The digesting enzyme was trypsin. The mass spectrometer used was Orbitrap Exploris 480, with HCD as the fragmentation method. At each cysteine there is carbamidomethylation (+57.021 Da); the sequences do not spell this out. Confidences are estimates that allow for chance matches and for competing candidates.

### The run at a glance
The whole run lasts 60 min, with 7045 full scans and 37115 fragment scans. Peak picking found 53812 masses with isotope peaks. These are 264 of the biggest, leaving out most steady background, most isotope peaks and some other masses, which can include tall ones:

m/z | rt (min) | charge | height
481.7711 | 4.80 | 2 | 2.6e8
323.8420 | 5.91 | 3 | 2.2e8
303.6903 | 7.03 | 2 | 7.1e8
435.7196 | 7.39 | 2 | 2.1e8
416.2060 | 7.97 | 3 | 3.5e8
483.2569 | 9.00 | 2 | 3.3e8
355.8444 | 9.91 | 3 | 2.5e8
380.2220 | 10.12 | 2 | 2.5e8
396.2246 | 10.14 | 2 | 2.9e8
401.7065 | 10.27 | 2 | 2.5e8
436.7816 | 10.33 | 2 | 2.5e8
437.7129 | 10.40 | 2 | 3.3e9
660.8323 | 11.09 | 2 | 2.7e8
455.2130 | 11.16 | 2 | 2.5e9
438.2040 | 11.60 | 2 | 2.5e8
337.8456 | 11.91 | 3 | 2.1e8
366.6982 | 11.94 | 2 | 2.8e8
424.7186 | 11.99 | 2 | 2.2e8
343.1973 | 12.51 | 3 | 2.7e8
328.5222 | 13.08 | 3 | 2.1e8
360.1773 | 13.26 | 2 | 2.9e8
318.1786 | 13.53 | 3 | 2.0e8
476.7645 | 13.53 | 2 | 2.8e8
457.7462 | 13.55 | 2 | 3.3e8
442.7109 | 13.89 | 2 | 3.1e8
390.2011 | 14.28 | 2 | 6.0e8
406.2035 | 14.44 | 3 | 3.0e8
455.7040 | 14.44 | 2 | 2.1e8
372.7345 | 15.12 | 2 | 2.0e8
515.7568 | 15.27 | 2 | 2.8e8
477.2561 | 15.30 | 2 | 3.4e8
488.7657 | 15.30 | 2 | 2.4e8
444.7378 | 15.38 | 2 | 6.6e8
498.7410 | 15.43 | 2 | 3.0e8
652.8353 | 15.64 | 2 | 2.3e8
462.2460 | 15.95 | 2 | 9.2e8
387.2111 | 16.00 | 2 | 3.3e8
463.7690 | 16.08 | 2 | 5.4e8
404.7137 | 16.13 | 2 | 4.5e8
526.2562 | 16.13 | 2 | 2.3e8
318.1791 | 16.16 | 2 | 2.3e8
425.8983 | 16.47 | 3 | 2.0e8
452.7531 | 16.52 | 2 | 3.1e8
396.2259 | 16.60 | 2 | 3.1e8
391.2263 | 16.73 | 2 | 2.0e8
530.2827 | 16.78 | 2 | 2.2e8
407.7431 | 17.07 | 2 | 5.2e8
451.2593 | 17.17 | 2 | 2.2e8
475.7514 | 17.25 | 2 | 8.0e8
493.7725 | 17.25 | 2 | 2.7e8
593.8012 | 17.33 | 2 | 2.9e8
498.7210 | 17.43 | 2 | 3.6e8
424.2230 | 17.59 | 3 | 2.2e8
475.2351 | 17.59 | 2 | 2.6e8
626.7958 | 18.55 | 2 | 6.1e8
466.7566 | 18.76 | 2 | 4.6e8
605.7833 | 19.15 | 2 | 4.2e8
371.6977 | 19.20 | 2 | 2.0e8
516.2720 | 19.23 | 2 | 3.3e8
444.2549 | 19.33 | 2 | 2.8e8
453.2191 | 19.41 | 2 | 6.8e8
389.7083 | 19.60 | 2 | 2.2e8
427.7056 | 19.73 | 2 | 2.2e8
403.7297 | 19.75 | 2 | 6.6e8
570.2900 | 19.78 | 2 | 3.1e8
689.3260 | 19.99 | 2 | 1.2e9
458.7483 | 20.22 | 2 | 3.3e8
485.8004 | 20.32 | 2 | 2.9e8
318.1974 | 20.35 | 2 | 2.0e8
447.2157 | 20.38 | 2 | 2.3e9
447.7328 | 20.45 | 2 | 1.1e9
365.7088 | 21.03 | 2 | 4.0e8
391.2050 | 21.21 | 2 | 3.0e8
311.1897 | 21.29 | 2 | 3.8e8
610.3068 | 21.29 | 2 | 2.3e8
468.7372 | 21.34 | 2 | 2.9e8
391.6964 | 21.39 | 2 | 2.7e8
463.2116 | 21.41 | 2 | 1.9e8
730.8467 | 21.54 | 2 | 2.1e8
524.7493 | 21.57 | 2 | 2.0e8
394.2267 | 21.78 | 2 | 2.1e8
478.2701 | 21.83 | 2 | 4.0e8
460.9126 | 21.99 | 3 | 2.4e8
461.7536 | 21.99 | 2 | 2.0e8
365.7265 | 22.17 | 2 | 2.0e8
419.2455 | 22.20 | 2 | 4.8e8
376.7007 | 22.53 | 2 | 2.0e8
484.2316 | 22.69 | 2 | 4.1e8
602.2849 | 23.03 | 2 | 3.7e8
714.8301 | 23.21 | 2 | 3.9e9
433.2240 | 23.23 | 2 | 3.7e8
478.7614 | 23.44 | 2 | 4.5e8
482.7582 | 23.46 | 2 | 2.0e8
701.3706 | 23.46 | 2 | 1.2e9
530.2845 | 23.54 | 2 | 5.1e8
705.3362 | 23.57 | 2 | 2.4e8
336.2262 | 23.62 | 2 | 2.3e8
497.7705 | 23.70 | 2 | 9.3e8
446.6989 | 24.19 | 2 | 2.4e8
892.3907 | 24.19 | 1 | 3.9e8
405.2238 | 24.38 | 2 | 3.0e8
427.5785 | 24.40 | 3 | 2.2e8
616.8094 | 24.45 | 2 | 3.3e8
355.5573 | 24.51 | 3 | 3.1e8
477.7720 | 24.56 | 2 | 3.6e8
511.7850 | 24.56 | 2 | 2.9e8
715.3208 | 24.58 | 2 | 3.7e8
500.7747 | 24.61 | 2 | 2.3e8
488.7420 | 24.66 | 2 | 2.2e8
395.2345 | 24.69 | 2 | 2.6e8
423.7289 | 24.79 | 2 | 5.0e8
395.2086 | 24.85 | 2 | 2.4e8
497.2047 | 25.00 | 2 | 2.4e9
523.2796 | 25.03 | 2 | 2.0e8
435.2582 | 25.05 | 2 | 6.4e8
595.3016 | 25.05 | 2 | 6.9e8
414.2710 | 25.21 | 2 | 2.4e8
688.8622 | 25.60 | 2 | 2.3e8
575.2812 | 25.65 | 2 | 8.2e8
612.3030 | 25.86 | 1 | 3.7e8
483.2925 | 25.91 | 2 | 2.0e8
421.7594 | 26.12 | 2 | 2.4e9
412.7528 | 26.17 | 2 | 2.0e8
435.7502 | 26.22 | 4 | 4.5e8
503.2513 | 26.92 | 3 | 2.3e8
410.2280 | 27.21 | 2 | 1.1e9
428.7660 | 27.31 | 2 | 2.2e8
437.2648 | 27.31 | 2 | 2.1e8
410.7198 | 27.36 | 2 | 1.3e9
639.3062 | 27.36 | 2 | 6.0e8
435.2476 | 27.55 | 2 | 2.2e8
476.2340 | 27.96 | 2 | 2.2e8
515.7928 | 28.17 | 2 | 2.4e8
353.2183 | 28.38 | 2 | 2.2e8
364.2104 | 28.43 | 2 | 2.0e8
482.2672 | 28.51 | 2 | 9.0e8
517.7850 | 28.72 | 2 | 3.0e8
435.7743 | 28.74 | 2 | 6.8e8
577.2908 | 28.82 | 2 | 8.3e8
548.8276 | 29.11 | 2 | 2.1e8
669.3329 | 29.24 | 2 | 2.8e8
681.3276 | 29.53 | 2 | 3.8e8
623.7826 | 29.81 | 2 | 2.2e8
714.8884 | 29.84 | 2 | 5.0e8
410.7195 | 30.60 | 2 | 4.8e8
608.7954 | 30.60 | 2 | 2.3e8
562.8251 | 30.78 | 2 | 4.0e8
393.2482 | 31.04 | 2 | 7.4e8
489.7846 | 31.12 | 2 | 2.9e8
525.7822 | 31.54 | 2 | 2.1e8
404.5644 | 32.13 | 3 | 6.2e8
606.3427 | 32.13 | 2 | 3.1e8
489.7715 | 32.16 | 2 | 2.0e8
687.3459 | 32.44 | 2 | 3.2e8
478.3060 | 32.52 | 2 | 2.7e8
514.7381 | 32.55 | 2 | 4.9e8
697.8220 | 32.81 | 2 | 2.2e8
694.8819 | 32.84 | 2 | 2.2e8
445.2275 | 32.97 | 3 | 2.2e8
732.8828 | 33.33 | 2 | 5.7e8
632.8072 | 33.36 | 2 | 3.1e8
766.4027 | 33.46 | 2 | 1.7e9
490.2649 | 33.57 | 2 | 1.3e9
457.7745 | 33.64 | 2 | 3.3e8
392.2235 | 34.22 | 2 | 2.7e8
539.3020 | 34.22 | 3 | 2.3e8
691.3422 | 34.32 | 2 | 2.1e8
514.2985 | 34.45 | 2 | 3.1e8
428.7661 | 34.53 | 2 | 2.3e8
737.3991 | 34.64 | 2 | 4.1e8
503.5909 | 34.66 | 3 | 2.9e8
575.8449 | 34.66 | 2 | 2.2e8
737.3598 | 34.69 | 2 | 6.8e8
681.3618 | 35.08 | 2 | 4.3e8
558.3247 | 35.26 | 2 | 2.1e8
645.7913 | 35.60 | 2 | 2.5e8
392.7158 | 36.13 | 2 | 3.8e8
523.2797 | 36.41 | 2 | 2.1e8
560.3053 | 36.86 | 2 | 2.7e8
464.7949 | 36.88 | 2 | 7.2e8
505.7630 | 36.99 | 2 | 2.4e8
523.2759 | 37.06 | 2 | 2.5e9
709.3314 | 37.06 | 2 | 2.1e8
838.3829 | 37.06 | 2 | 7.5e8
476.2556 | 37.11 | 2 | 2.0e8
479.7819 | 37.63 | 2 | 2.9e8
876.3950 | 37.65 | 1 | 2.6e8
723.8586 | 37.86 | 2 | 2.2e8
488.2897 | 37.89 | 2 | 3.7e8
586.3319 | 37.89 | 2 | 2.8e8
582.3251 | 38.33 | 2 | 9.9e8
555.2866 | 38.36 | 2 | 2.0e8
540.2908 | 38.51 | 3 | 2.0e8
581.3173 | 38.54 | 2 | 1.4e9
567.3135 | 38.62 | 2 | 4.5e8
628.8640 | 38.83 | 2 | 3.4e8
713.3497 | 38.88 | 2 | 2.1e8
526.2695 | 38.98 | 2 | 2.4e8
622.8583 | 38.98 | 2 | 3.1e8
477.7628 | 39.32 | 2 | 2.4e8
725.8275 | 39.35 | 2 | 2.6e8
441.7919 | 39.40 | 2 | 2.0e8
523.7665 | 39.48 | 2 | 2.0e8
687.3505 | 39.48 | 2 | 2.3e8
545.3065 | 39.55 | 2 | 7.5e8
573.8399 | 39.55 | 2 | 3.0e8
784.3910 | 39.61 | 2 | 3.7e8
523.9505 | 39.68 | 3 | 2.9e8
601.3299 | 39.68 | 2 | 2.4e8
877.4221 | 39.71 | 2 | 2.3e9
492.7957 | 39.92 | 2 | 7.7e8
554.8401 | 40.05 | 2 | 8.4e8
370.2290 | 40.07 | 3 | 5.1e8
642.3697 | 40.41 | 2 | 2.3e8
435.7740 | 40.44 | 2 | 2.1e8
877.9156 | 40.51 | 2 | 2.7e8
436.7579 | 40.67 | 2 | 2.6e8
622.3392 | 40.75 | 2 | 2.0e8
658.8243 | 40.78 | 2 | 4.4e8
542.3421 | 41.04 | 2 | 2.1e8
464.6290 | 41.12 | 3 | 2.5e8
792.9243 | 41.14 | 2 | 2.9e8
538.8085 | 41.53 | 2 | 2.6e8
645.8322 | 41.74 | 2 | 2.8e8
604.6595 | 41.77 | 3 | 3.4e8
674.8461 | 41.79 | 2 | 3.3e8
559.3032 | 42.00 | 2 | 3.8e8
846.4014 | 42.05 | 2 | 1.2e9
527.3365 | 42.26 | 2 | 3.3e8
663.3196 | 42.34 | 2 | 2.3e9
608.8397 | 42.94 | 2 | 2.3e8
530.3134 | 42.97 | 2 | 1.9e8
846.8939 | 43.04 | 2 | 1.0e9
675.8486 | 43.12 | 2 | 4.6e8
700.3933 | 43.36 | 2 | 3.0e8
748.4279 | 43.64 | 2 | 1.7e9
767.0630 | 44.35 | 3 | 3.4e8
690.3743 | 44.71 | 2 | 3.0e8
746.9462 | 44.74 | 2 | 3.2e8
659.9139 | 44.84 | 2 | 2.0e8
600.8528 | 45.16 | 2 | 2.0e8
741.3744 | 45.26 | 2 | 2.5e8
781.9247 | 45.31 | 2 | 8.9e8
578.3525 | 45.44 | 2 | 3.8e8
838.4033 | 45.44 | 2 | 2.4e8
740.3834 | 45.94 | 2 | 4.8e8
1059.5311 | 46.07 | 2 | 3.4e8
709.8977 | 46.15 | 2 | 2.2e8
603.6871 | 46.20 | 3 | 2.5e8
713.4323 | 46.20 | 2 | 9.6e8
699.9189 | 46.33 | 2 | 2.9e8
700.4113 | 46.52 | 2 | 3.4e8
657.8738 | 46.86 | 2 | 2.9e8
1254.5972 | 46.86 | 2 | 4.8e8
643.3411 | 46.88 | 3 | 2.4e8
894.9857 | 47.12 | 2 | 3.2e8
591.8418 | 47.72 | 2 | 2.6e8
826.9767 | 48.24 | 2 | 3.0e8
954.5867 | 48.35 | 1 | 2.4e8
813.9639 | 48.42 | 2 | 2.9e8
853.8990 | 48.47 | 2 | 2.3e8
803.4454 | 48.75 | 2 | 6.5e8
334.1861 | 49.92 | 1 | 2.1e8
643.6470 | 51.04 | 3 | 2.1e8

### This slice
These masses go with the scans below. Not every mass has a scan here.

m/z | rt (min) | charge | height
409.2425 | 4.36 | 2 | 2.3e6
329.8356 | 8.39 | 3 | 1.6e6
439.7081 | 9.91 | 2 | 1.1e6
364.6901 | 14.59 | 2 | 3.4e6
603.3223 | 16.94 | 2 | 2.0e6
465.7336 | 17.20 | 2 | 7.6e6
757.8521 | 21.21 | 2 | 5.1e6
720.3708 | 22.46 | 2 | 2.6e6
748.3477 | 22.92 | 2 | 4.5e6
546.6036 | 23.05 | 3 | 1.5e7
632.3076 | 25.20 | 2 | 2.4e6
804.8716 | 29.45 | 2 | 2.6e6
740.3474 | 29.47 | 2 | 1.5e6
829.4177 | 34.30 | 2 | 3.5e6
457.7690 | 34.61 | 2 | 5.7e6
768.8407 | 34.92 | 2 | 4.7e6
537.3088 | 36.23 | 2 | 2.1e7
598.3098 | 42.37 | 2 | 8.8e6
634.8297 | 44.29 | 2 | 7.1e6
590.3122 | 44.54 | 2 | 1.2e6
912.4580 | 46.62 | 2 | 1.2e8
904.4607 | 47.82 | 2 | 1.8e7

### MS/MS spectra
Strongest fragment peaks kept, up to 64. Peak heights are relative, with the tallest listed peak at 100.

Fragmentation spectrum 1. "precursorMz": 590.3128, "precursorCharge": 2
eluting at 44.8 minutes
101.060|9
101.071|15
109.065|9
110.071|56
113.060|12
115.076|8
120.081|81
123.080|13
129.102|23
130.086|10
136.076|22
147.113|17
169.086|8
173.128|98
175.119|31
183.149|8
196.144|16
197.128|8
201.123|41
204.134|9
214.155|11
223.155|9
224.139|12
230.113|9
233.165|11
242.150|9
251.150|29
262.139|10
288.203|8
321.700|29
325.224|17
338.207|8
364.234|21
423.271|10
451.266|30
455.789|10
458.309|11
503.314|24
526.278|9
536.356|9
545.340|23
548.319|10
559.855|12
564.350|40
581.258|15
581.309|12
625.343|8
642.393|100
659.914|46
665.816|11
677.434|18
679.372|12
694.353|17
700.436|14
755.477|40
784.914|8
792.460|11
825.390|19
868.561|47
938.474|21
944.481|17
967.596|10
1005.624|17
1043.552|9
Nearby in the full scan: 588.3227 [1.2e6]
Marked peaks: 175.12 -> y_1; 581.26 -> y_5; 694.35 -> y_6; 825.39 -> y_7; 938.47 -> y_8; 526.28 -> y_9++; 242.15 -> b_2; 224.14 -> b_2-H2O; 338.21 -> b_3-NH3; 101.07 -> a_1; 214.16 -> a_2; 581.31 -> precursor-H2O++; 120.08 -> immonium F
Candidate: QLLMISGFDR
Posterior probability: 99%

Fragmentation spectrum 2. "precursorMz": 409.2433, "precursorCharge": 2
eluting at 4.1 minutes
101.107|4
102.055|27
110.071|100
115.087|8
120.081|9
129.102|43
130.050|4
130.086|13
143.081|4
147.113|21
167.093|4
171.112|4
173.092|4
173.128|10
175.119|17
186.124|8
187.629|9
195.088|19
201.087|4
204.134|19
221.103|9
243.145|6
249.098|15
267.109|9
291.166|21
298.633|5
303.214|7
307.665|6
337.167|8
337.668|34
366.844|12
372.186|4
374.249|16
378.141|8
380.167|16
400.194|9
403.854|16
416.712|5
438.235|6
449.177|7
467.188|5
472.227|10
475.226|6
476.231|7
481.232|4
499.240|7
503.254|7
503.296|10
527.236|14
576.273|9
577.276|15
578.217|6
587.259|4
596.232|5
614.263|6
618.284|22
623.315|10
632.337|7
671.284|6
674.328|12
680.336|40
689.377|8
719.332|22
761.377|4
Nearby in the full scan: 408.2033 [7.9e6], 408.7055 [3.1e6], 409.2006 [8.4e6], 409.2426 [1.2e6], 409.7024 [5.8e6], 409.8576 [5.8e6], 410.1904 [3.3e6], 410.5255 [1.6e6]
Marked peaks: 147.11 -> y_1; 204.13 -> y_2; 689.38 -> y_7; 129.10 -> y_1-H2O; 130.09 -> y_1-NH3; 186.12 -> y_2-H2O; 101.11 -> a_1; 102.06 -> immonium E
Candidate: KTAELAGK
Posterior probability: 90%
Probably mixed in: EHEAEEEAKR, 3+, precursor 409.86. Ions: 175.12 -> y_1; 267.11 -> b_2; 303.21 -> y_2; 374.25 -> y_3; 467.19 -> b_4; 503.30 -> y_4; 596.23 -> b_5; 632.34 -> y_5; 761.38 -> y_6

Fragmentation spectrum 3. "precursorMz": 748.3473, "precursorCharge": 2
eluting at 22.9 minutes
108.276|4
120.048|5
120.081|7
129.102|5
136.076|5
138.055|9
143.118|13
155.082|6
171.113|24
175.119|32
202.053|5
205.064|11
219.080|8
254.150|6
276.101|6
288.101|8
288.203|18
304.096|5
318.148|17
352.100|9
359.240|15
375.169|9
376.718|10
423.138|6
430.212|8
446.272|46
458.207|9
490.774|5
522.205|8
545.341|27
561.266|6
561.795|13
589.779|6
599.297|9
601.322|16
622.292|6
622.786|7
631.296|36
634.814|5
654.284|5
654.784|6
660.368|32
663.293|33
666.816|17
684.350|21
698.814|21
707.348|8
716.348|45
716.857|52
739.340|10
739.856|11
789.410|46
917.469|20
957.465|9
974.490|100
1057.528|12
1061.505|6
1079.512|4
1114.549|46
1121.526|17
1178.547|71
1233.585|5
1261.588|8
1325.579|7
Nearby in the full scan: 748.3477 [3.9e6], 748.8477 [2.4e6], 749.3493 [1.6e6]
Marked peaks: 175.12 -> y_1; 288.20 -> y_2; 359.24 -> y_3; 446.27 -> y_4; 545.34 -> y_5; 660.37 -> y_6; 789.41 -> y_7; 917.47 -> y_8; 974.49 -> y_9; 1121.53 -> y_10; 561.27 -> y_10++; 1178.55 -> y_11; 589.78 -> y_11++; 1325.58 -> y_12; 663.29 -> y_12++; 698.81 -> y_13++; 171.11 -> b_2; 318.15 -> b_3; 375.17 -> b_4; 522.21 -> b_5; 957.47 -> y_9-NH3; 1057.53 -> y_10-CH4SO; 1114.55 -> y_11-CH4SO; 1261.59 -> y_12-CH4SO; 631.30 -> y_12-CH4SO++; 654.28 -> y_12-H2O++; 654.78 -> y_12-NH3++; 666.82 -> y_13-CH4SO++; 254.15 -> b_3-CH4SO; 458.21 -> b_5-CH4SO; 143.12 -> a_2; 716.35 -> precursor-CH4SO++; 739.34 -> precursor-H2O++; 205.06 -> int. M[Oxidation]G; 219.08 -> int. AM[Oxidation]; 276.10 -> int. AM[Oxidation]G; 352.10 -> int. M[Oxidation]GM[Oxidation]; 423.14 -> int. AM[Oxidation]GM[Oxidation]
Candidate: VAM[Oxidation]GM[Oxidation]GQEDVSALR
Posterior probability: 99%

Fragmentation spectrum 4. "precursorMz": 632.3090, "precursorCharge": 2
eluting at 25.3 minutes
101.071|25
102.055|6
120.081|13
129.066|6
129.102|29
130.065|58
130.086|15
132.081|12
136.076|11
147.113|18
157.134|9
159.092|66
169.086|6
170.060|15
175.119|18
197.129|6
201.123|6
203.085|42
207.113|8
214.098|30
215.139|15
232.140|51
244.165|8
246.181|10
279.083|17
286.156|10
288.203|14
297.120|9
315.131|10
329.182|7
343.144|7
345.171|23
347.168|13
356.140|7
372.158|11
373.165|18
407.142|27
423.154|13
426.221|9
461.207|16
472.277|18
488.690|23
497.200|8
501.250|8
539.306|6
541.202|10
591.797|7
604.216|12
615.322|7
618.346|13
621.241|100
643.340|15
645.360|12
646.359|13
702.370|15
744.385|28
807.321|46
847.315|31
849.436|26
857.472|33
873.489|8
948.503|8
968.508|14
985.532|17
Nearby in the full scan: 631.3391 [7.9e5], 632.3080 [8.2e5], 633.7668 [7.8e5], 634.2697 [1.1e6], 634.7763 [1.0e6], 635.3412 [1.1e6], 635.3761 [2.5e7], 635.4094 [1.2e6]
Marked peaks: 147.11 -> y_1; 246.18 -> y_2; 472.28 -> y_4; 643.34 -> y_6; 744.39 -> y_7; 857.47 -> y_8; 985.53 -> y_9; 279.08 -> b_2; 407.14 -> b_3; 129.10 -> y_1-H2O; 130.09 -> y_1-NH3; 968.51 -> y_9-NH3; 343.14 -> b_3-CH4SO; 101.07 -> immonium Q; 102.06 -> immonium E
Candidate: M[Oxidation]MQLTGNPEVK
Posterior probability: 50%
Not ruled out: MM[Oxidation]QLTGNPEVK 45%
Localization is not certain.

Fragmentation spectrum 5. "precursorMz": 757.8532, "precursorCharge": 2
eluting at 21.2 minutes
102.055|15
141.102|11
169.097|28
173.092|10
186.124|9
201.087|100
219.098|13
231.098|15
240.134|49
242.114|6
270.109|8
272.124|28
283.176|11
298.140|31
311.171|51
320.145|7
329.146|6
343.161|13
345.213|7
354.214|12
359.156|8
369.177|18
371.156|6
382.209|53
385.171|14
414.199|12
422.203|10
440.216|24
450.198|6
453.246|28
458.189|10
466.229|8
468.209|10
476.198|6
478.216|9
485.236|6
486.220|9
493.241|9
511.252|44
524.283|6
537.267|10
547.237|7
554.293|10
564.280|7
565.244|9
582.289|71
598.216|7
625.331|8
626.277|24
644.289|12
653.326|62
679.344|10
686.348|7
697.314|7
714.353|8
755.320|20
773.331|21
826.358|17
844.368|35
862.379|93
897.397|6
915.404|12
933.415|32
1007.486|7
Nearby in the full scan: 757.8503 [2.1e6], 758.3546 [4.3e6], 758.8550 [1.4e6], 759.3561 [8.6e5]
Marked peaks: 219.10 -> y_2; 320.15 -> y_3; 478.22 -> y_5; 565.24 -> y_6; 862.38 -> y_9; 933.42 -> y_10; 201.09 -> b_2; 272.12 -> b_3; 369.18 -> b_4; 440.22 -> b_5; 511.25 -> b_6; 582.29 -> b_7; 653.33 -> b_8; 359.16 -> y_4-H2O; 547.24 -> y_6-H2O; 844.37 -> y_9-H2O; 915.40 -> y_10-H2O; 422.20 -> b_5-H2O; 493.24 -> b_6-H2O; 564.28 -> b_7-H2O; 173.09 -> a_2; 554.29 -> a_7; 625.33 -> a_8; 141.10 -> int. AP-CO; 169.10 -> int. AP; 231.10 -> int. TE; 240.13 -> int. APA; 298.14 -> int. EAP; 311.17 -> int. APAA; 382.21 -> int. PAAAA; 385.17 -> int. PAES; 486.22 -> int. PAEST; 102.06 -> immonium E
Candidate: AEAPAAAAPAESTGTEA
Posterior probability: 99%

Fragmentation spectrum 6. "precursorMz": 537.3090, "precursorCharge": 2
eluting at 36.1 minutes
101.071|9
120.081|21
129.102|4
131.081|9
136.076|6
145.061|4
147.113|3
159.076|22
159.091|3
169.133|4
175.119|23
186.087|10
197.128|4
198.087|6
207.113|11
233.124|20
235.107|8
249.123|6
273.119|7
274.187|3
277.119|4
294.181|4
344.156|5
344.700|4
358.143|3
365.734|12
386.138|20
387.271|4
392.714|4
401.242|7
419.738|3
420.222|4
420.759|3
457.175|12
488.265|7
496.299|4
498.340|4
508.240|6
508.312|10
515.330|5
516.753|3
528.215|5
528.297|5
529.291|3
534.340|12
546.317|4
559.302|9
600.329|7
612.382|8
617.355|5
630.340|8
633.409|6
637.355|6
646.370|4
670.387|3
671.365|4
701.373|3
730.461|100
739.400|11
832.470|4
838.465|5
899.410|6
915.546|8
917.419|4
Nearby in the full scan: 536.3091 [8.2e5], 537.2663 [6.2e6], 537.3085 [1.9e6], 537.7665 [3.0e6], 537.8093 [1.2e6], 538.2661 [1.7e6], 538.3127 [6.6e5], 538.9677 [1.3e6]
Marked peaks: 175.12 -> y_1; 274.19 -> y_2; 387.27 -> y_3; 534.34 -> y_4; 633.41 -> y_5; 730.46 -> y_6; 365.73 -> y_6++; 915.55 -> y_8; 159.08 -> b_2; 344.16 -> b_4; 198.09 -> b_3-H2O; 131.08 -> a_2; 145.06 -> int. SG; 169.13 -> int. PV-CO; 186.09 -> int. GQ; 197.13 -> int. PV; 273.12 -> int. SGQ; 101.07 -> immonium Q; 120.08 -> immonium F
Candidate: ASGQPVFLVR
Posterior probability: 99%

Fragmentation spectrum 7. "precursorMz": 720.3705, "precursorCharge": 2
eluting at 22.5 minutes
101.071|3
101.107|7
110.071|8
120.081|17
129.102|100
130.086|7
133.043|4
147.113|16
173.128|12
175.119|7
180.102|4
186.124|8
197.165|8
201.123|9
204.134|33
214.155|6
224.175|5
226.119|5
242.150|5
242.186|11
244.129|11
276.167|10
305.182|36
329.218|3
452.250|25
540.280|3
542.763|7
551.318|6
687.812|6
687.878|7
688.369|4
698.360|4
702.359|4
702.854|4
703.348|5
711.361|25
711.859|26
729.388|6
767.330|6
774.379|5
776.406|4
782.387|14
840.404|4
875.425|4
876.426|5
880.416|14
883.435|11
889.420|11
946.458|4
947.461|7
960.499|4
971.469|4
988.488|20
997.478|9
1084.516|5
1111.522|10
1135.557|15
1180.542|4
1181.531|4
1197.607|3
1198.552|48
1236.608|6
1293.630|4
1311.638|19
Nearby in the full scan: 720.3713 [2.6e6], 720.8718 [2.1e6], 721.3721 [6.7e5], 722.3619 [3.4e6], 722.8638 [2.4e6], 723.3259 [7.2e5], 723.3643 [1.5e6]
Marked peaks: 147.11 -> y_1; 204.13 -> y_2; 305.18 -> y_3; 452.25 -> y_4; 551.32 -> y_5; 782.39 -> y_7; 883.44 -> y_8; 997.48 -> y_9; 1111.52 -> y_10; 1198.55 -> y_11; 1311.64 -> y_12; 242.19 -> b_2; 329.22 -> b_3; 729.39 -> b_7; 889.42 -> b_8; 988.49 -> b_9; 1135.56 -> b_10; 1236.61 -> b_11; 1293.63 -> b_12; 129.10 -> y_1-H2O; 130.09 -> y_1-NH3; 186.12 -> y_2-H2O; 1180.54 -> y_11-H2O; 1181.53 -> y_11-NH3; 224.18 -> b_2-H2O; 540.28 -> b_5-NH3; 971.47 -> b_9-NH3; 101.11 -> a_1; 960.50 -> a_9; 711.86 -> precursor-NH3++; 173.13 -> int. LS-CO; 201.12 -> int. LS; 120.08 -> immonium F; 133.04 -> immonium C(cam)
Candidate: KLSNNTACVFTGK
Posterior probability: 99%

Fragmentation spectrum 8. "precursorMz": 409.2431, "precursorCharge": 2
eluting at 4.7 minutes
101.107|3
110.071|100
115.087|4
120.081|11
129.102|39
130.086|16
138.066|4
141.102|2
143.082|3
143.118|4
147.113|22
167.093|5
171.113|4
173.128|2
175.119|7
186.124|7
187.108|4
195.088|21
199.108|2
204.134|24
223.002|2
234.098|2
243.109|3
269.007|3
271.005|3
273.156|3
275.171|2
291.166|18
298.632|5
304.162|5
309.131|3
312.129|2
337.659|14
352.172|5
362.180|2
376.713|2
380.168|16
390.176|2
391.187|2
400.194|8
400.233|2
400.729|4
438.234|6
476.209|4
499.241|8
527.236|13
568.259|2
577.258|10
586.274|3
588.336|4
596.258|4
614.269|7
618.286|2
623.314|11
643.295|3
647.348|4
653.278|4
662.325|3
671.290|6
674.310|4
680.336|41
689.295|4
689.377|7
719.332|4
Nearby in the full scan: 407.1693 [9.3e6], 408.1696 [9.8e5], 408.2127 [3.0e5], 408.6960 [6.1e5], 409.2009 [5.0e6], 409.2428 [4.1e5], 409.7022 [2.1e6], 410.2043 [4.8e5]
The same precursor as scan 2. The peaks in common include that scan's y_1, y_2 and y_7.
Marked peaks: 147.11 -> y_1; 204.13 -> y_2; 275.17 -> y_3; 588.34 -> y_6; 689.38 -> y_7; 129.10 -> y_1-H2O; 130.09 -> y_1-NH3; 186.12 -> y_2-H2O; 187.11 -> y_2-NH3; 101.11 -> a_1; 400.23 -> precursor-H2O++; 400.73 -> precursor-NH3++
Candidate: KTAELAGK
Posterior probability: 99%
Probably mixed in: HGGGAFSGK, 2+, precursor 409.20. Ions: 195.09 -> b_2; 291.17 -> y_3; 309.13 -> b_4; 380.17 -> b_5; 438.23 -> y_4; 527.24 -> b_6; 614.27 -> b_7; 623.31 -> y_7; 671.29 -> b_8; 680.34 -> y_8

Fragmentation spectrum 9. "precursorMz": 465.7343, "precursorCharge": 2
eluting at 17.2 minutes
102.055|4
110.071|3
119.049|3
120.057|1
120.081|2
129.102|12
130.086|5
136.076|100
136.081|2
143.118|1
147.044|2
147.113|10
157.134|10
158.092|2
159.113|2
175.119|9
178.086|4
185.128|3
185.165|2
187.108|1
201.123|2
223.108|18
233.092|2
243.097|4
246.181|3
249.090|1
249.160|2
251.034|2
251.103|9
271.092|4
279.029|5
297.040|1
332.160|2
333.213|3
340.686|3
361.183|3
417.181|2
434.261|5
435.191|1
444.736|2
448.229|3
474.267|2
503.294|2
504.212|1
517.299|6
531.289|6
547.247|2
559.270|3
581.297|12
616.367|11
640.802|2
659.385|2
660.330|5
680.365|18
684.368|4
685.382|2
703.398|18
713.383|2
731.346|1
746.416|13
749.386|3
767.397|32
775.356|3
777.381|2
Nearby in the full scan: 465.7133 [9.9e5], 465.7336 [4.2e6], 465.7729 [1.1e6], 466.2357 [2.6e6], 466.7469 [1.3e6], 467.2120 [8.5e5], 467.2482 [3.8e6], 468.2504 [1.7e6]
Marked peaks: 147.11 -> y_1; 246.18 -> y_2; 333.21 -> y_3; 434.26 -> y_4; 581.30 -> y_5; 680.37 -> y_6; 340.69 -> y_6++; 767.40 -> y_7; 251.10 -> b_2; 129.10 -> y_1-H2O; 130.09 -> y_1-NH3; 517.30 -> y_5-CH4SO; 616.37 -> y_6-CH4SO; 703.40 -> y_7-CH4SO; 749.39 -> y_7-H2O; 233.09 -> b_2-H2O; 332.16 -> b_3-H2O; 223.11 -> a_2; 159.11 -> int. SV-CO; 187.11 -> int. SV; 249.09 -> int. M[Oxidation]T; 435.19 -> int. SVM[Oxidation]T; 136.08 -> immonium Y
Candidate: YSVM[Oxidation]TSVK
Posterior probability: 99%

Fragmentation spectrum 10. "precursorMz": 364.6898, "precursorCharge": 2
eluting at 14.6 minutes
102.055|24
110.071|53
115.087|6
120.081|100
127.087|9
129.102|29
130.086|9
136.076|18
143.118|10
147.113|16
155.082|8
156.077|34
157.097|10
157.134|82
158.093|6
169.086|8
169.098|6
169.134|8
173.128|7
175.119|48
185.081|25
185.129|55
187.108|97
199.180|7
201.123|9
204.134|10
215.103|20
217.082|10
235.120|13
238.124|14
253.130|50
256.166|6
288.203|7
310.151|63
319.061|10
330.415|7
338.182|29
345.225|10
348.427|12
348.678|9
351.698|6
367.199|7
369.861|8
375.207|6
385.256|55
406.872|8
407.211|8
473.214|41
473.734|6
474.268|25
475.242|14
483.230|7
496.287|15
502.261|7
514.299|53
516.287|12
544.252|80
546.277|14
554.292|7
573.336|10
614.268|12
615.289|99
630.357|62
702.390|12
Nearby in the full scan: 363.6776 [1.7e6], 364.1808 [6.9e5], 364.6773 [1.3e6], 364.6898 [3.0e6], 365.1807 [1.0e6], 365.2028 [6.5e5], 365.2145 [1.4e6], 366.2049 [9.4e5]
Marked peaks: 156.08 -> y_1; 253.13 -> y_2; 310.15 -> y_3; 473.21 -> y_4; 544.25 -> y_5; 615.29 -> y_6; 185.13 -> b_2; 256.17 -> b_3; 235.12 -> y_2-H2O; 157.13 -> a_2; 110.07 -> immonium H; 136.08 -> immonium Y
Candidate: IAAYGPH
Posterior probability: 99%

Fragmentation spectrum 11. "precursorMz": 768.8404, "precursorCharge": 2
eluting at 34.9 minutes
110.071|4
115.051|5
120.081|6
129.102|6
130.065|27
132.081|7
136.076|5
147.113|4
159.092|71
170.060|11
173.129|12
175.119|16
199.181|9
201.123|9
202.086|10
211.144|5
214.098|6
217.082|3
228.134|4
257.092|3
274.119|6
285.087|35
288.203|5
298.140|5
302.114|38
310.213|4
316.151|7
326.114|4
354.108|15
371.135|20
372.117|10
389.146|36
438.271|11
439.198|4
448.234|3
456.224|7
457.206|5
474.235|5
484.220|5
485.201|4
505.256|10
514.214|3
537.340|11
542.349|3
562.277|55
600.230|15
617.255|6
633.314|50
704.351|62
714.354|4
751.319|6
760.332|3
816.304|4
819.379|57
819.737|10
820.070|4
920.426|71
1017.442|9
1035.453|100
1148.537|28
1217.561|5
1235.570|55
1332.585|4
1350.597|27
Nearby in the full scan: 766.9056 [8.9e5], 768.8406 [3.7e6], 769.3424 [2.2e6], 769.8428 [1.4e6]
Marked peaks: 175.12 -> y_1; 288.20 -> y_2; 448.23 -> y_3; 505.26 -> y_4; 562.28 -> y_5; 633.31 -> y_6; 704.35 -> y_7; 819.38 -> y_8; 920.43 -> y_9; 1035.45 -> y_10; 1148.54 -> y_11; 1235.57 -> y_12; 1350.60 -> y_13; 302.11 -> b_2; 389.15 -> b_3; 617.26 -> b_5; 1017.44 -> y_10-H2O; 1217.56 -> y_12-H2O; 1332.59 -> y_13-H2O; 371.14 -> b_3-H2O; 484.22 -> b_4-H2O; 274.12 -> a_2; 760.33 -> precursor-NH3++; 115.05 -> int. GG; 173.13 -> int. SL-CO; 201.12 -> int. SL; 217.08 -> int. DT; 298.14 -> int. DSL-H2O; 316.15 -> int. DSL; 159.09 -> immonium W
Candidate: WDSLDTDAAGGCIR
Posterior probability: 99%

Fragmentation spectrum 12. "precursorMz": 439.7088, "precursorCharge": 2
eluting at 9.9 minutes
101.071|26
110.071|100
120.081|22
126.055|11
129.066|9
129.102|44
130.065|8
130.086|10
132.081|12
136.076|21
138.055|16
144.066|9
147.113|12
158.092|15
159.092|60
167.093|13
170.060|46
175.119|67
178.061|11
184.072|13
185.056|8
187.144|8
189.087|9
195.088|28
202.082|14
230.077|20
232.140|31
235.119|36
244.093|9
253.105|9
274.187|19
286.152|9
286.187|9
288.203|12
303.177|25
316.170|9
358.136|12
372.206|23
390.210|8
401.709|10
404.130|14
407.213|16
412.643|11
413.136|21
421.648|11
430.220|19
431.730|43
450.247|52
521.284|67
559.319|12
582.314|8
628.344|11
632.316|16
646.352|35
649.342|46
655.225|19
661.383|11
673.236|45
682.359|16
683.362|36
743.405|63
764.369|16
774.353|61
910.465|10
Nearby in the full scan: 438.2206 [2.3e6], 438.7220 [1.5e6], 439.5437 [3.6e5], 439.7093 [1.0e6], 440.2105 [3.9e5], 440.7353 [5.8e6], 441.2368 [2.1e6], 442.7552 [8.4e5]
Marked peaks: 175.12 -> y_1; 303.18 -> y_2; 450.25 -> y_3; 521.28 -> y_4; 649.34 -> y_5; 764.37 -> y_6; 230.08 -> b_2; 358.14 -> b_3; 158.09 -> y_1-NH3; 286.15 -> y_2-NH3; 632.32 -> y_5-NH3; 202.08 -> a_2; 101.07 -> immonium Q; 120.08 -> immonium F
Candidate: NDQAFQR
Posterior probability: 99%

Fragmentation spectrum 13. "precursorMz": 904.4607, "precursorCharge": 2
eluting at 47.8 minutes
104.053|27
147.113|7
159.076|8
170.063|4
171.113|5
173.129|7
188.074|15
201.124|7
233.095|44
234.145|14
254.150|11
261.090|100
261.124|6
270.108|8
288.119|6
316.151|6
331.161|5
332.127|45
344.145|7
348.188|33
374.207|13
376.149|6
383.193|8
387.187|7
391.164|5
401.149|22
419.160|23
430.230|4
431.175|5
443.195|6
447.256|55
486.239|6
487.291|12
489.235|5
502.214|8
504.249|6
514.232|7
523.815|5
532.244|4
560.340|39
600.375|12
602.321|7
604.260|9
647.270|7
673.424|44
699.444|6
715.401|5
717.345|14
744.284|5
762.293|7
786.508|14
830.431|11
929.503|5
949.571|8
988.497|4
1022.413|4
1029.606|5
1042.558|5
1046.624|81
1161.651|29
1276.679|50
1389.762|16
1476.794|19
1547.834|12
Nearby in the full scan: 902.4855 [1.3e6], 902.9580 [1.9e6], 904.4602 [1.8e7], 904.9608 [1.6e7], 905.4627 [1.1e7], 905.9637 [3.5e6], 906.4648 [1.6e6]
Marked peaks: 147.11 -> y_1; 234.15 -> y_2; 348.19 -> y_3; 447.26 -> y_4; 560.34 -> y_5; 673.42 -> y_6; 786.51 -> y_7; 949.57 -> y_8; 1046.62 -> y_9; 523.82 -> y_9++; 1161.65 -> y_10; 1276.68 -> y_11; 1389.76 -> y_12; 1476.79 -> y_13; 1547.83 -> y_14; 261.09 -> b_2; 332.13 -> b_3; 419.16 -> b_4; 532.24 -> b_5; 647.27 -> b_6; 762.29 -> b_7; 1022.41 -> b_9; 331.16 -> y_3-NH3; 430.23 -> y_4-NH3; 1029.61 -> y_9-NH3; 830.43 -> y_15-NH3++; 401.15 -> b_4-H2O; 514.23 -> b_5-H2O; 744.28 -> b_7-H2O; 233.10 -> a_2; 391.16 -> a_4; 504.25 -> a_5; 159.08 -> int. AS; 173.13 -> int. SL-CO; 201.12 -> int. SL; 261.12 -> int. PY; 270.11 -> int. EAS-H2O; 288.12 -> int. EAS; 316.15 -> int. SLD; 344.15 -> int. LDD; 374.21 -> int. PYI; 376.15 -> int. DPY; 387.19 -> int. ASLD; 431.18 -> int. SLDD; 487.29 -> int. PYIL; 489.24 -> int. DPYI; 600.38 -> int. PYILI; 699.44 -> int. PYILIV; 104.05 -> immonium M
Candidate: MEASLDDPYILIVNSK
Posterior probability: 99%

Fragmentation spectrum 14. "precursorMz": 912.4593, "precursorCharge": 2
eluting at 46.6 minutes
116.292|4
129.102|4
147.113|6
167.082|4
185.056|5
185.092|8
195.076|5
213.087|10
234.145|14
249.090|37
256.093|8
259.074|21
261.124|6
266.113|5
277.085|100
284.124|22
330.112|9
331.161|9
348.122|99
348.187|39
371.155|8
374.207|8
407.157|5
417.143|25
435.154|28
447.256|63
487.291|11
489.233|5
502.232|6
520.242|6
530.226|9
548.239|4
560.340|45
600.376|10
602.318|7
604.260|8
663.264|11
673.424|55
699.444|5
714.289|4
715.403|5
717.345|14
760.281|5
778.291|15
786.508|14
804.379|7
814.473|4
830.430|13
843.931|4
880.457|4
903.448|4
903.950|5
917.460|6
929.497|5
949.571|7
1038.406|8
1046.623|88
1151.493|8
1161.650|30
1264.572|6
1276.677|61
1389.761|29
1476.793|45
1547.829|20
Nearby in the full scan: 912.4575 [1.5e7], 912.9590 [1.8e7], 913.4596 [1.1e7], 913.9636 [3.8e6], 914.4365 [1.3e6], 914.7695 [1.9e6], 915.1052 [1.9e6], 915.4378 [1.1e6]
Compared with scan 13, the neutral mass is about 16.00 Da heavier. The peaks in common include scan 13's y_7, y_8, y_9, y_10, y_11, y_12, y_13 and y_14. Shifted by that mass: that scan's b_2 to 277.09, b_3 to 348.12, b_4 to 435.15, b_5 to 548.24, b_6 to 663.26.
Marked peaks: 147.11 -> y_1; 234.15 -> y_2; 348.19 -> y_3; 447.26 -> y_4; 560.34 -> y_5; 673.42 -> y_6; 786.51 -> y_7; 949.57 -> y_8; 1046.62 -> y_9; 1161.65 -> y_10; 1276.68 -> y_11; 1389.76 -> y_12; 1476.79 -> y_13; 1547.83 -> y_14; 277.09 -> b_2; 348.12 -> b_3; 435.15 -> b_4; 548.24 -> b_5; 663.26 -> b_6; 778.29 -> b_7; 1038.41 -> b_9; 1151.49 -> b_10; 1264.57 -> b_11; 129.10 -> y_1-H2O; 331.16 -> y_3-NH3; 830.43 -> y_15-NH3++; 213.09 -> b_2-CH4SO; 259.07 -> b_2-H2O; 284.12 -> b_3-CH4SO; 330.11 -> b_3-H2O; 371.16 -> b_4-CH4SO; 417.14 -> b_4-H2O; 530.23 -> b_5-H2O; 714.29 -> b_7-CH4SO; 760.28 -> b_7-H2O; 249.09 -> a_2; 407.16 -> a_4; 520.24 -> a_5; 880.46 -> precursor-CH4SO++; 903.45 -> precursor-H2O++; 903.95 -> precursor-NH3++; 261.12 -> int. PY; 374.21 -> int. PYI; 487.29 -> int. PYIL; 489.23 -> int. DPYI; 600.38 -> int. PYILI; 699.44 -> int. PYILIV
Candidate: M[Oxidation]EASLDDPYILIVNSK
Posterior probability: 99%

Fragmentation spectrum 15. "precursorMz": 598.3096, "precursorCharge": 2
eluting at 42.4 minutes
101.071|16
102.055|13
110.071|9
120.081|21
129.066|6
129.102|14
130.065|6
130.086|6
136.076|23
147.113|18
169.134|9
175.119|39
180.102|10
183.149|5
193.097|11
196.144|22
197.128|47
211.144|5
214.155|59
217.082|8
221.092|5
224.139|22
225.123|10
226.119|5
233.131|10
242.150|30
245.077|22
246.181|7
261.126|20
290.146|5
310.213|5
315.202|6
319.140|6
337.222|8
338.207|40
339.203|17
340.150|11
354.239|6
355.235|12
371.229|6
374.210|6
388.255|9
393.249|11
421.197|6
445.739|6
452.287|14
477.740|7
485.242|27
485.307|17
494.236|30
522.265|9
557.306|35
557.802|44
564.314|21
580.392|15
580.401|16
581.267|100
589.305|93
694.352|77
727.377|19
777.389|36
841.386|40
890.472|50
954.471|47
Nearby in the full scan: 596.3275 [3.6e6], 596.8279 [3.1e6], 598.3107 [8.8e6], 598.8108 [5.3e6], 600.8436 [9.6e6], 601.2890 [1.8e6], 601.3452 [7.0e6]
Relative to scan 1, the neutral mass is about 15.99 Da heavier. The peaks in common include that scan's b_2, y_1, y_5 and y_6. Shifted by that mass: scan 1's y_7 to 841.39, y_8 to 954.47.
Marked peaks: 175.12 -> y_1; 290.15 -> y_2; 494.24 -> y_4; 581.27 -> y_5; 694.35 -> y_6; 841.39 -> y_7; 421.20 -> y_7++; 954.47 -> y_8; 477.74 -> y_8++; 242.15 -> b_2; 355.24 -> b_3; 777.39 -> y_7-CH4SO; 890.47 -> y_8-CH4SO; 445.74 -> y_8-CH4SO++; 224.14 -> b_2-H2O; 225.12 -> b_2-NH3; 337.22 -> b_3-H2O; 338.21 -> b_3-NH3; 485.24 -> b_4-NH3; 101.07 -> a_1; 214.16 -> a_2; 589.31 -> precursor-H2O++; 233.13 -> int. LM[Oxidation]-CO; 261.13 -> int. LM[Oxidation]; 374.21 -> int. LLM[Oxidation]; 120.08 -> immonium F
Candidate: QLLM[Oxidation]ISGFDR
Posterior probability: 99%

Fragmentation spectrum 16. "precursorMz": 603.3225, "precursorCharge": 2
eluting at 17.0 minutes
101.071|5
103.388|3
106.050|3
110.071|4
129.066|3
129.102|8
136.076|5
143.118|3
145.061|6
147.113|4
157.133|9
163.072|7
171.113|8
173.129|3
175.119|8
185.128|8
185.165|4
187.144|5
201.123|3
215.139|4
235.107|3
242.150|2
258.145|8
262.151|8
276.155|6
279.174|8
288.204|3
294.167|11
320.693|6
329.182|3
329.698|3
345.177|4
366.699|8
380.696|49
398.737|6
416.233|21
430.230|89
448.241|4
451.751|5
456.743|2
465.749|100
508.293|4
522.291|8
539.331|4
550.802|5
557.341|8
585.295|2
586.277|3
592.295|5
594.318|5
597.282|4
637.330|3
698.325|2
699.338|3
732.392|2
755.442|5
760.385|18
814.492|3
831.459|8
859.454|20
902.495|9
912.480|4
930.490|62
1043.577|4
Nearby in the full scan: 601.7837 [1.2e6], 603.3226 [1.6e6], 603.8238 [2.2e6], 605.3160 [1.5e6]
Marked peaks: 106.05 -> y_1; 163.07 -> y_2; 276.16 -> y_3; 912.48 -> y_11; 294.17 -> b_2; 448.24 -> b_4; 592.30 -> b_6; 345.18 -> b_7++; 760.39 -> b_8; 380.70 -> b_8++; 859.45 -> b_9; 430.23 -> b_9++; 930.49 -> b_10; 465.75 -> b_10++; 1043.58 -> b_11; 522.29 -> b_11++; 550.80 -> b_12++; 145.06 -> y_2-H2O; 258.15 -> y_3-H2O; 329.18 -> y_4-H2O; 456.74 -> b_10-H2O++; 732.39 -> a_8; 831.46 -> a_9; 902.50 -> a_10; 594.32 -> precursor-H2O++; 143.12 -> int. AV-CO; 157.13 -> int. AI-CO; 171.11 -> int. AV; 185.13 -> int. AI; 242.15 -> int. AVA; 110.07 -> immonium H
Candidate: RHPGSGPAVAIGS
Posterior probability: 99%

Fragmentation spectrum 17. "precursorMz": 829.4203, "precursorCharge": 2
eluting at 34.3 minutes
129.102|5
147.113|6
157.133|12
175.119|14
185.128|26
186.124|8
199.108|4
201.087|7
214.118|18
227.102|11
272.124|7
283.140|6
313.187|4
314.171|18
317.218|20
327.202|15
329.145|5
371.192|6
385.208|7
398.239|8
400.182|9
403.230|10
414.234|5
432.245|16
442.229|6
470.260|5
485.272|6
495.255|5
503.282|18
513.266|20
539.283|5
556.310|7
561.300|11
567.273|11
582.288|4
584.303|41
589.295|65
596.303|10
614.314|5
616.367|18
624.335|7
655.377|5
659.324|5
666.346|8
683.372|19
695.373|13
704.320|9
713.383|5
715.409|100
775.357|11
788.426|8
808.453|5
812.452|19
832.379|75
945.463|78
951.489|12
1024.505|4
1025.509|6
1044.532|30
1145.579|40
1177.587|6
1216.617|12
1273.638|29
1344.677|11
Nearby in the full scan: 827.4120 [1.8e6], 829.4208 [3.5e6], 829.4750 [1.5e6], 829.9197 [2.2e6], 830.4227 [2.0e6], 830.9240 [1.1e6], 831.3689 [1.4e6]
Marked peaks: 175.12 -> y_1; 403.23 -> y_3; 589.30 -> y_5; 704.32 -> y_6; 775.36 -> y_7; 832.38 -> y_8; 945.46 -> y_9; 1044.53 -> y_10; 1145.58 -> y_11; 1216.62 -> y_12; 1273.64 -> y_13; 1344.68 -> y_14; 185.13 -> b_2; 314.17 -> b_3; 385.21 -> b_4; 442.23 -> b_5; 513.27 -> b_6; 614.31 -> b_7; 713.38 -> b_8; 495.26 -> b_6-H2O; 596.30 -> b_7-H2O; 695.37 -> b_8-H2O; 808.45 -> b_9-H2O; 157.13 -> a_2; 414.23 -> a_5; 485.27 -> a_6; 201.09 -> int. AE; 272.12 -> int. AEA; 329.15 -> int. AEAG
Candidate: LAEAGATVIGADADVER
Posterior probability: 99%

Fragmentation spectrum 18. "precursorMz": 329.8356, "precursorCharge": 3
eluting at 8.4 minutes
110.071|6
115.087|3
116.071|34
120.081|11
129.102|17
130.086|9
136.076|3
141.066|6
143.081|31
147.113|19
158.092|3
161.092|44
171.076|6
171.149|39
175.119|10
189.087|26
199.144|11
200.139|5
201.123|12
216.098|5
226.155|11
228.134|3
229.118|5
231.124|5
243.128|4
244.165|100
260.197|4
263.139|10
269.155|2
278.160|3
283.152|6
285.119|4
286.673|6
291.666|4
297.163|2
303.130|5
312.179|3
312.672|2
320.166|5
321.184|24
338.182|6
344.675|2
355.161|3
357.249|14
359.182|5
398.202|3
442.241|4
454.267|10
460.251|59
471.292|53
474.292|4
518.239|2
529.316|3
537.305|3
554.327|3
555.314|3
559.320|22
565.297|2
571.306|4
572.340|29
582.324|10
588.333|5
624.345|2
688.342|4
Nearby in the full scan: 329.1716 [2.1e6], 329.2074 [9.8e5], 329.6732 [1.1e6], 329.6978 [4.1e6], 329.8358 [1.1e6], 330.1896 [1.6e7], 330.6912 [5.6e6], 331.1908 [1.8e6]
Marked peaks: 147.11 -> y_1; 518.24 -> y_4; 688.34 -> y_6; 344.68 -> y_6++; 129.10 -> y_1-H2O; 130.09 -> y_1-NH3; 624.35 -> y_6-CH4SO; 110.07 -> immonium H
Candidate: ADIAVHSM[Oxidation]K
Posterior probability: 90%

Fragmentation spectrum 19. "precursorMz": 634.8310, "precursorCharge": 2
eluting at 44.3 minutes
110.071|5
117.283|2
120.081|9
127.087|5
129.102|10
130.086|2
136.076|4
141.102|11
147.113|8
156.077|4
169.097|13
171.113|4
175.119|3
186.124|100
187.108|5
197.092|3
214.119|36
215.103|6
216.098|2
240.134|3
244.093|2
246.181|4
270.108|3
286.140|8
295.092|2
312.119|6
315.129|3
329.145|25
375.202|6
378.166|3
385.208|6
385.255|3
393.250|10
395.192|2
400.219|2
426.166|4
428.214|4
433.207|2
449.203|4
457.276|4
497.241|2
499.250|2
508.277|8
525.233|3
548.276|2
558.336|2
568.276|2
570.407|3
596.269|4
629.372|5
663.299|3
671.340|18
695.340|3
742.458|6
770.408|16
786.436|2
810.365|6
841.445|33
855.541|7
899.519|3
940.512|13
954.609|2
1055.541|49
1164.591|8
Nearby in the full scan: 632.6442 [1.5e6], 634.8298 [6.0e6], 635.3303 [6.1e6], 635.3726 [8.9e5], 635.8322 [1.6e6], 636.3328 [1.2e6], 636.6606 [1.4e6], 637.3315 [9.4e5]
Marked peaks: 147.11 -> y_1; 246.18 -> y_2; 393.25 -> y_3; 508.28 -> y_4; 671.34 -> y_5; 770.41 -> y_6; 841.45 -> y_7; 940.51 -> y_8; 1055.54 -> y_9; 214.12 -> b_2; 329.15 -> b_3; 428.21 -> b_4; 499.25 -> b_5; 129.10 -> y_1-H2O; 130.09 -> y_1-NH3; 197.09 -> b_2-NH3; 312.12 -> b_3-NH3; 186.12 -> a_2; 400.22 -> a_4; 171.11 -> int. VA; 187.11 -> int. VD-CO; 215.10 -> int. VD; 286.14 -> int. DVA; 378.17 -> int. VYN[Deamidated]; 385.21 -> int. VDVA; 426.17 -> int. YN[Deamidated]F; 449.20 -> int. AVYN[Deamidated]; 525.23 -> int. VYN[Deamidated]F; 120.08 -> immonium F; 136.08 -> immonium Y
Candidate: NVDVAVYN[Deamidated]FVK
Posterior probability: 99%

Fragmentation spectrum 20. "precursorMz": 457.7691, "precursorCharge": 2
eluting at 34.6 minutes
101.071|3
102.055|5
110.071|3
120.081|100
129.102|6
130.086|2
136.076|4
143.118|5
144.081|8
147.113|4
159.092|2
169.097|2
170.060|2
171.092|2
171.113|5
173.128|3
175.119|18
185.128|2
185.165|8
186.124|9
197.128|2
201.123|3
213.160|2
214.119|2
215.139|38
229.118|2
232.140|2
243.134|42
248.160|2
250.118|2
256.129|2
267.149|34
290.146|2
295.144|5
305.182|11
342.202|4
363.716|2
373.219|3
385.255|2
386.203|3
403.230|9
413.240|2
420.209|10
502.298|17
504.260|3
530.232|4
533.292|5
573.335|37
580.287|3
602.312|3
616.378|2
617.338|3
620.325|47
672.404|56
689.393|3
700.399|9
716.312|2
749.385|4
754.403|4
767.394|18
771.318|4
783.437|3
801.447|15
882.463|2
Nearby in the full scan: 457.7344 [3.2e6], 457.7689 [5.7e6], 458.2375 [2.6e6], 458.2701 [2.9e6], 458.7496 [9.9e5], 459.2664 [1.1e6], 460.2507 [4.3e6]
Marked peaks: 175.12 -> y_1; 290.15 -> y_2; 403.23 -> y_3; 502.30 -> y_4; 573.34 -> y_5; 672.40 -> y_6; 801.45 -> y_7; 243.13 -> b_2; 342.20 -> b_3; 413.24 -> b_4; 386.20 -> y_3-NH3; 783.44 -> y_7-H2O; 215.14 -> a_2; 102.06 -> immonium E
Candidate: LEVAVLDR
Posterior probability: 99%
Probably mixed in: FFSIDGTK, 2+, precursor 457.73. Ions: 147.11 -> y_1; 248.16 -> y_2; 295.14 -> b_2; 305.18 -> y_3; 420.21 -> y_4; 533.29 -> y_5; 620.33 -> y_6; 767.39 -> y_7

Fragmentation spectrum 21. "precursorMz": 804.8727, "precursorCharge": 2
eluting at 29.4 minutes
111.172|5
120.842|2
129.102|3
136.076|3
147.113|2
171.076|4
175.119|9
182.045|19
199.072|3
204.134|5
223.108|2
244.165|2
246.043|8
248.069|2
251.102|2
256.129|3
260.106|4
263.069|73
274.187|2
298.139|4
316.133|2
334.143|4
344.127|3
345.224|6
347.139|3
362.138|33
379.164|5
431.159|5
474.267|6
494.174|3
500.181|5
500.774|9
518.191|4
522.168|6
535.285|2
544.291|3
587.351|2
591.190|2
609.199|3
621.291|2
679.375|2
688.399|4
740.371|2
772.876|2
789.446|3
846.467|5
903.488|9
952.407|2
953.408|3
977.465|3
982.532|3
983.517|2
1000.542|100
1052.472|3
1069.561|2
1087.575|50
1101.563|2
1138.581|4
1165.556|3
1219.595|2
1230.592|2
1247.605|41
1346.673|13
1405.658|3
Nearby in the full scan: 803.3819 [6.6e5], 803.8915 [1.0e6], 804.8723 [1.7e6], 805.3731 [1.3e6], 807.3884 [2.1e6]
Marked peaks: 175.12 -> y_1; 274.19 -> y_2; 345.22 -> y_3; 474.27 -> y_4; 587.35 -> y_5; 688.40 -> y_6; 789.45 -> y_7; 846.47 -> y_8; 903.49 -> y_9; 1000.54 -> y_10; 500.77 -> y_10++; 1087.58 -> y_11; 544.29 -> y_11++; 1247.61 -> y_12; 1346.67 -> y_13; 263.07 -> b_2; 362.14 -> b_3; 522.17 -> b_4; 609.20 -> b_5; 982.53 -> y_10-H2O; 983.52 -> y_10-NH3; 1069.56 -> y_11-H2O; 535.29 -> y_11-H2O++; 199.07 -> b_2-CH4SO; 298.14 -> b_3-CH4SO; 344.13 -> b_3-H2O; 591.19 -> b_5-H2O; 334.14 -> a_3; 494.17 -> a_4; 772.88 -> precursor-CH4SO++; 248.07 -> int. CS; 260.11 -> int. VC; 347.14 -> int. VCS
Candidate: DM[Oxidation]VCSPGGTTIEAVR
Posterior probability: 99%

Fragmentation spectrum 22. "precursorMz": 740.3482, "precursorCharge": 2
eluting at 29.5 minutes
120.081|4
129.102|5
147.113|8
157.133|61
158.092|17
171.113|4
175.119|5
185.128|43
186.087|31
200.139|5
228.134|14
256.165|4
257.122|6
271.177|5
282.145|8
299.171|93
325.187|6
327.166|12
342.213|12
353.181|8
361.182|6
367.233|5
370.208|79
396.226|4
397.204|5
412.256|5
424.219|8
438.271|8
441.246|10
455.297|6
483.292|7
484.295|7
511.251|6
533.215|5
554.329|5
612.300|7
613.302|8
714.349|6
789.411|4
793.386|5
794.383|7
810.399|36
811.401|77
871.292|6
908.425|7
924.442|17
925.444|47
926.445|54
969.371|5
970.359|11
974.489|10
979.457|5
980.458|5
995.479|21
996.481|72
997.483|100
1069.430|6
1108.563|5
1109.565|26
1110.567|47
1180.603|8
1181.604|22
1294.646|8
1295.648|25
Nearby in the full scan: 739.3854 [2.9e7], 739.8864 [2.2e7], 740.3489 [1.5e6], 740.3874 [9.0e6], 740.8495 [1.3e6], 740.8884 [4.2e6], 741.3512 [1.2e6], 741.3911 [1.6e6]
Against scan 3, the neutral mass is about 16.00 Da lighter. Recurring here: that scan's b_2, y_1, y_7 and y_9.
Marked peaks: 175.12 -> y_1; 789.41 -> y_7; 974.49 -> y_9; 171.11 -> b_2; 158.09 -> y_1-NH3; 271.18 -> y_2-NH3; 342.21 -> y_3-NH3
Candidate: VAMGM[Oxidation]GQEDVSALR
Posterior probability: 80%
Not ruled out: VAM[Oxidation]GMGQEDVSALR 10%
Localization is not certain.
Probably mixed in: AINALANPTTNSYK, 2+, precursor 739.39. Ions: 147.11 -> y_1; 185.13 -> b_2; 299.17 -> b_3; 370.21 -> b_4; 483.29 -> b_5; 511.25 -> y_4; 554.33 -> b_6; 612.30 -> y_5; 810.40 -> y_7; 924.44 -> y_8; 995.48 -> y_9; 1108.56 -> y_10

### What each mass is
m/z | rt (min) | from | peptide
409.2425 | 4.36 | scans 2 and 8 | KTAELAGK
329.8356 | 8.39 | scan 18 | ADIAVHSM[Oxidation]K
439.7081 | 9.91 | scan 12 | NDQAFQR
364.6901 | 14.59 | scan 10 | IAAYGPH
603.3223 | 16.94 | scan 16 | RHPGSGPAVAIGS
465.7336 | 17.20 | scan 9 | YSVM[Oxidation]TSVK
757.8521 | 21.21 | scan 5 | AEAPAAAAPAESTGTEA
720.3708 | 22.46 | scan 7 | KLSNNTACVFTGK
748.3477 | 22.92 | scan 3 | VAM[Oxidation]GM[Oxidation]GQEDVSALR
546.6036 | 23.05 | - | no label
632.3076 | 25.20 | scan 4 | M[Oxidation]MQLTGNPEVK (site uncertain)
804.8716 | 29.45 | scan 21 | DM[Oxidation]VCSPGGTTIEAVR
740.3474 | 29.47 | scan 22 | VAMGM[Oxidation]GQEDVSALR (site uncertain)
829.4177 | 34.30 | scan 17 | LAEAGATVIGADADVER
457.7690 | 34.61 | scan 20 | LEVAVLDR
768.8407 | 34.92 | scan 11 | WDSLDTDAAGGCIR
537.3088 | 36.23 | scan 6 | ASGQPVFLVR
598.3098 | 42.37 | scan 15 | QLLM[Oxidation]ISGFDR
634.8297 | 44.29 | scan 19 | NVDVAVYN[Deamidated]FVK
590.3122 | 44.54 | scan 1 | QLLMISGFDR
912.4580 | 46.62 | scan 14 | M[Oxidation]EASLDDPYILIVNSK
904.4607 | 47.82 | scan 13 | MEASLDDPYILIVNSK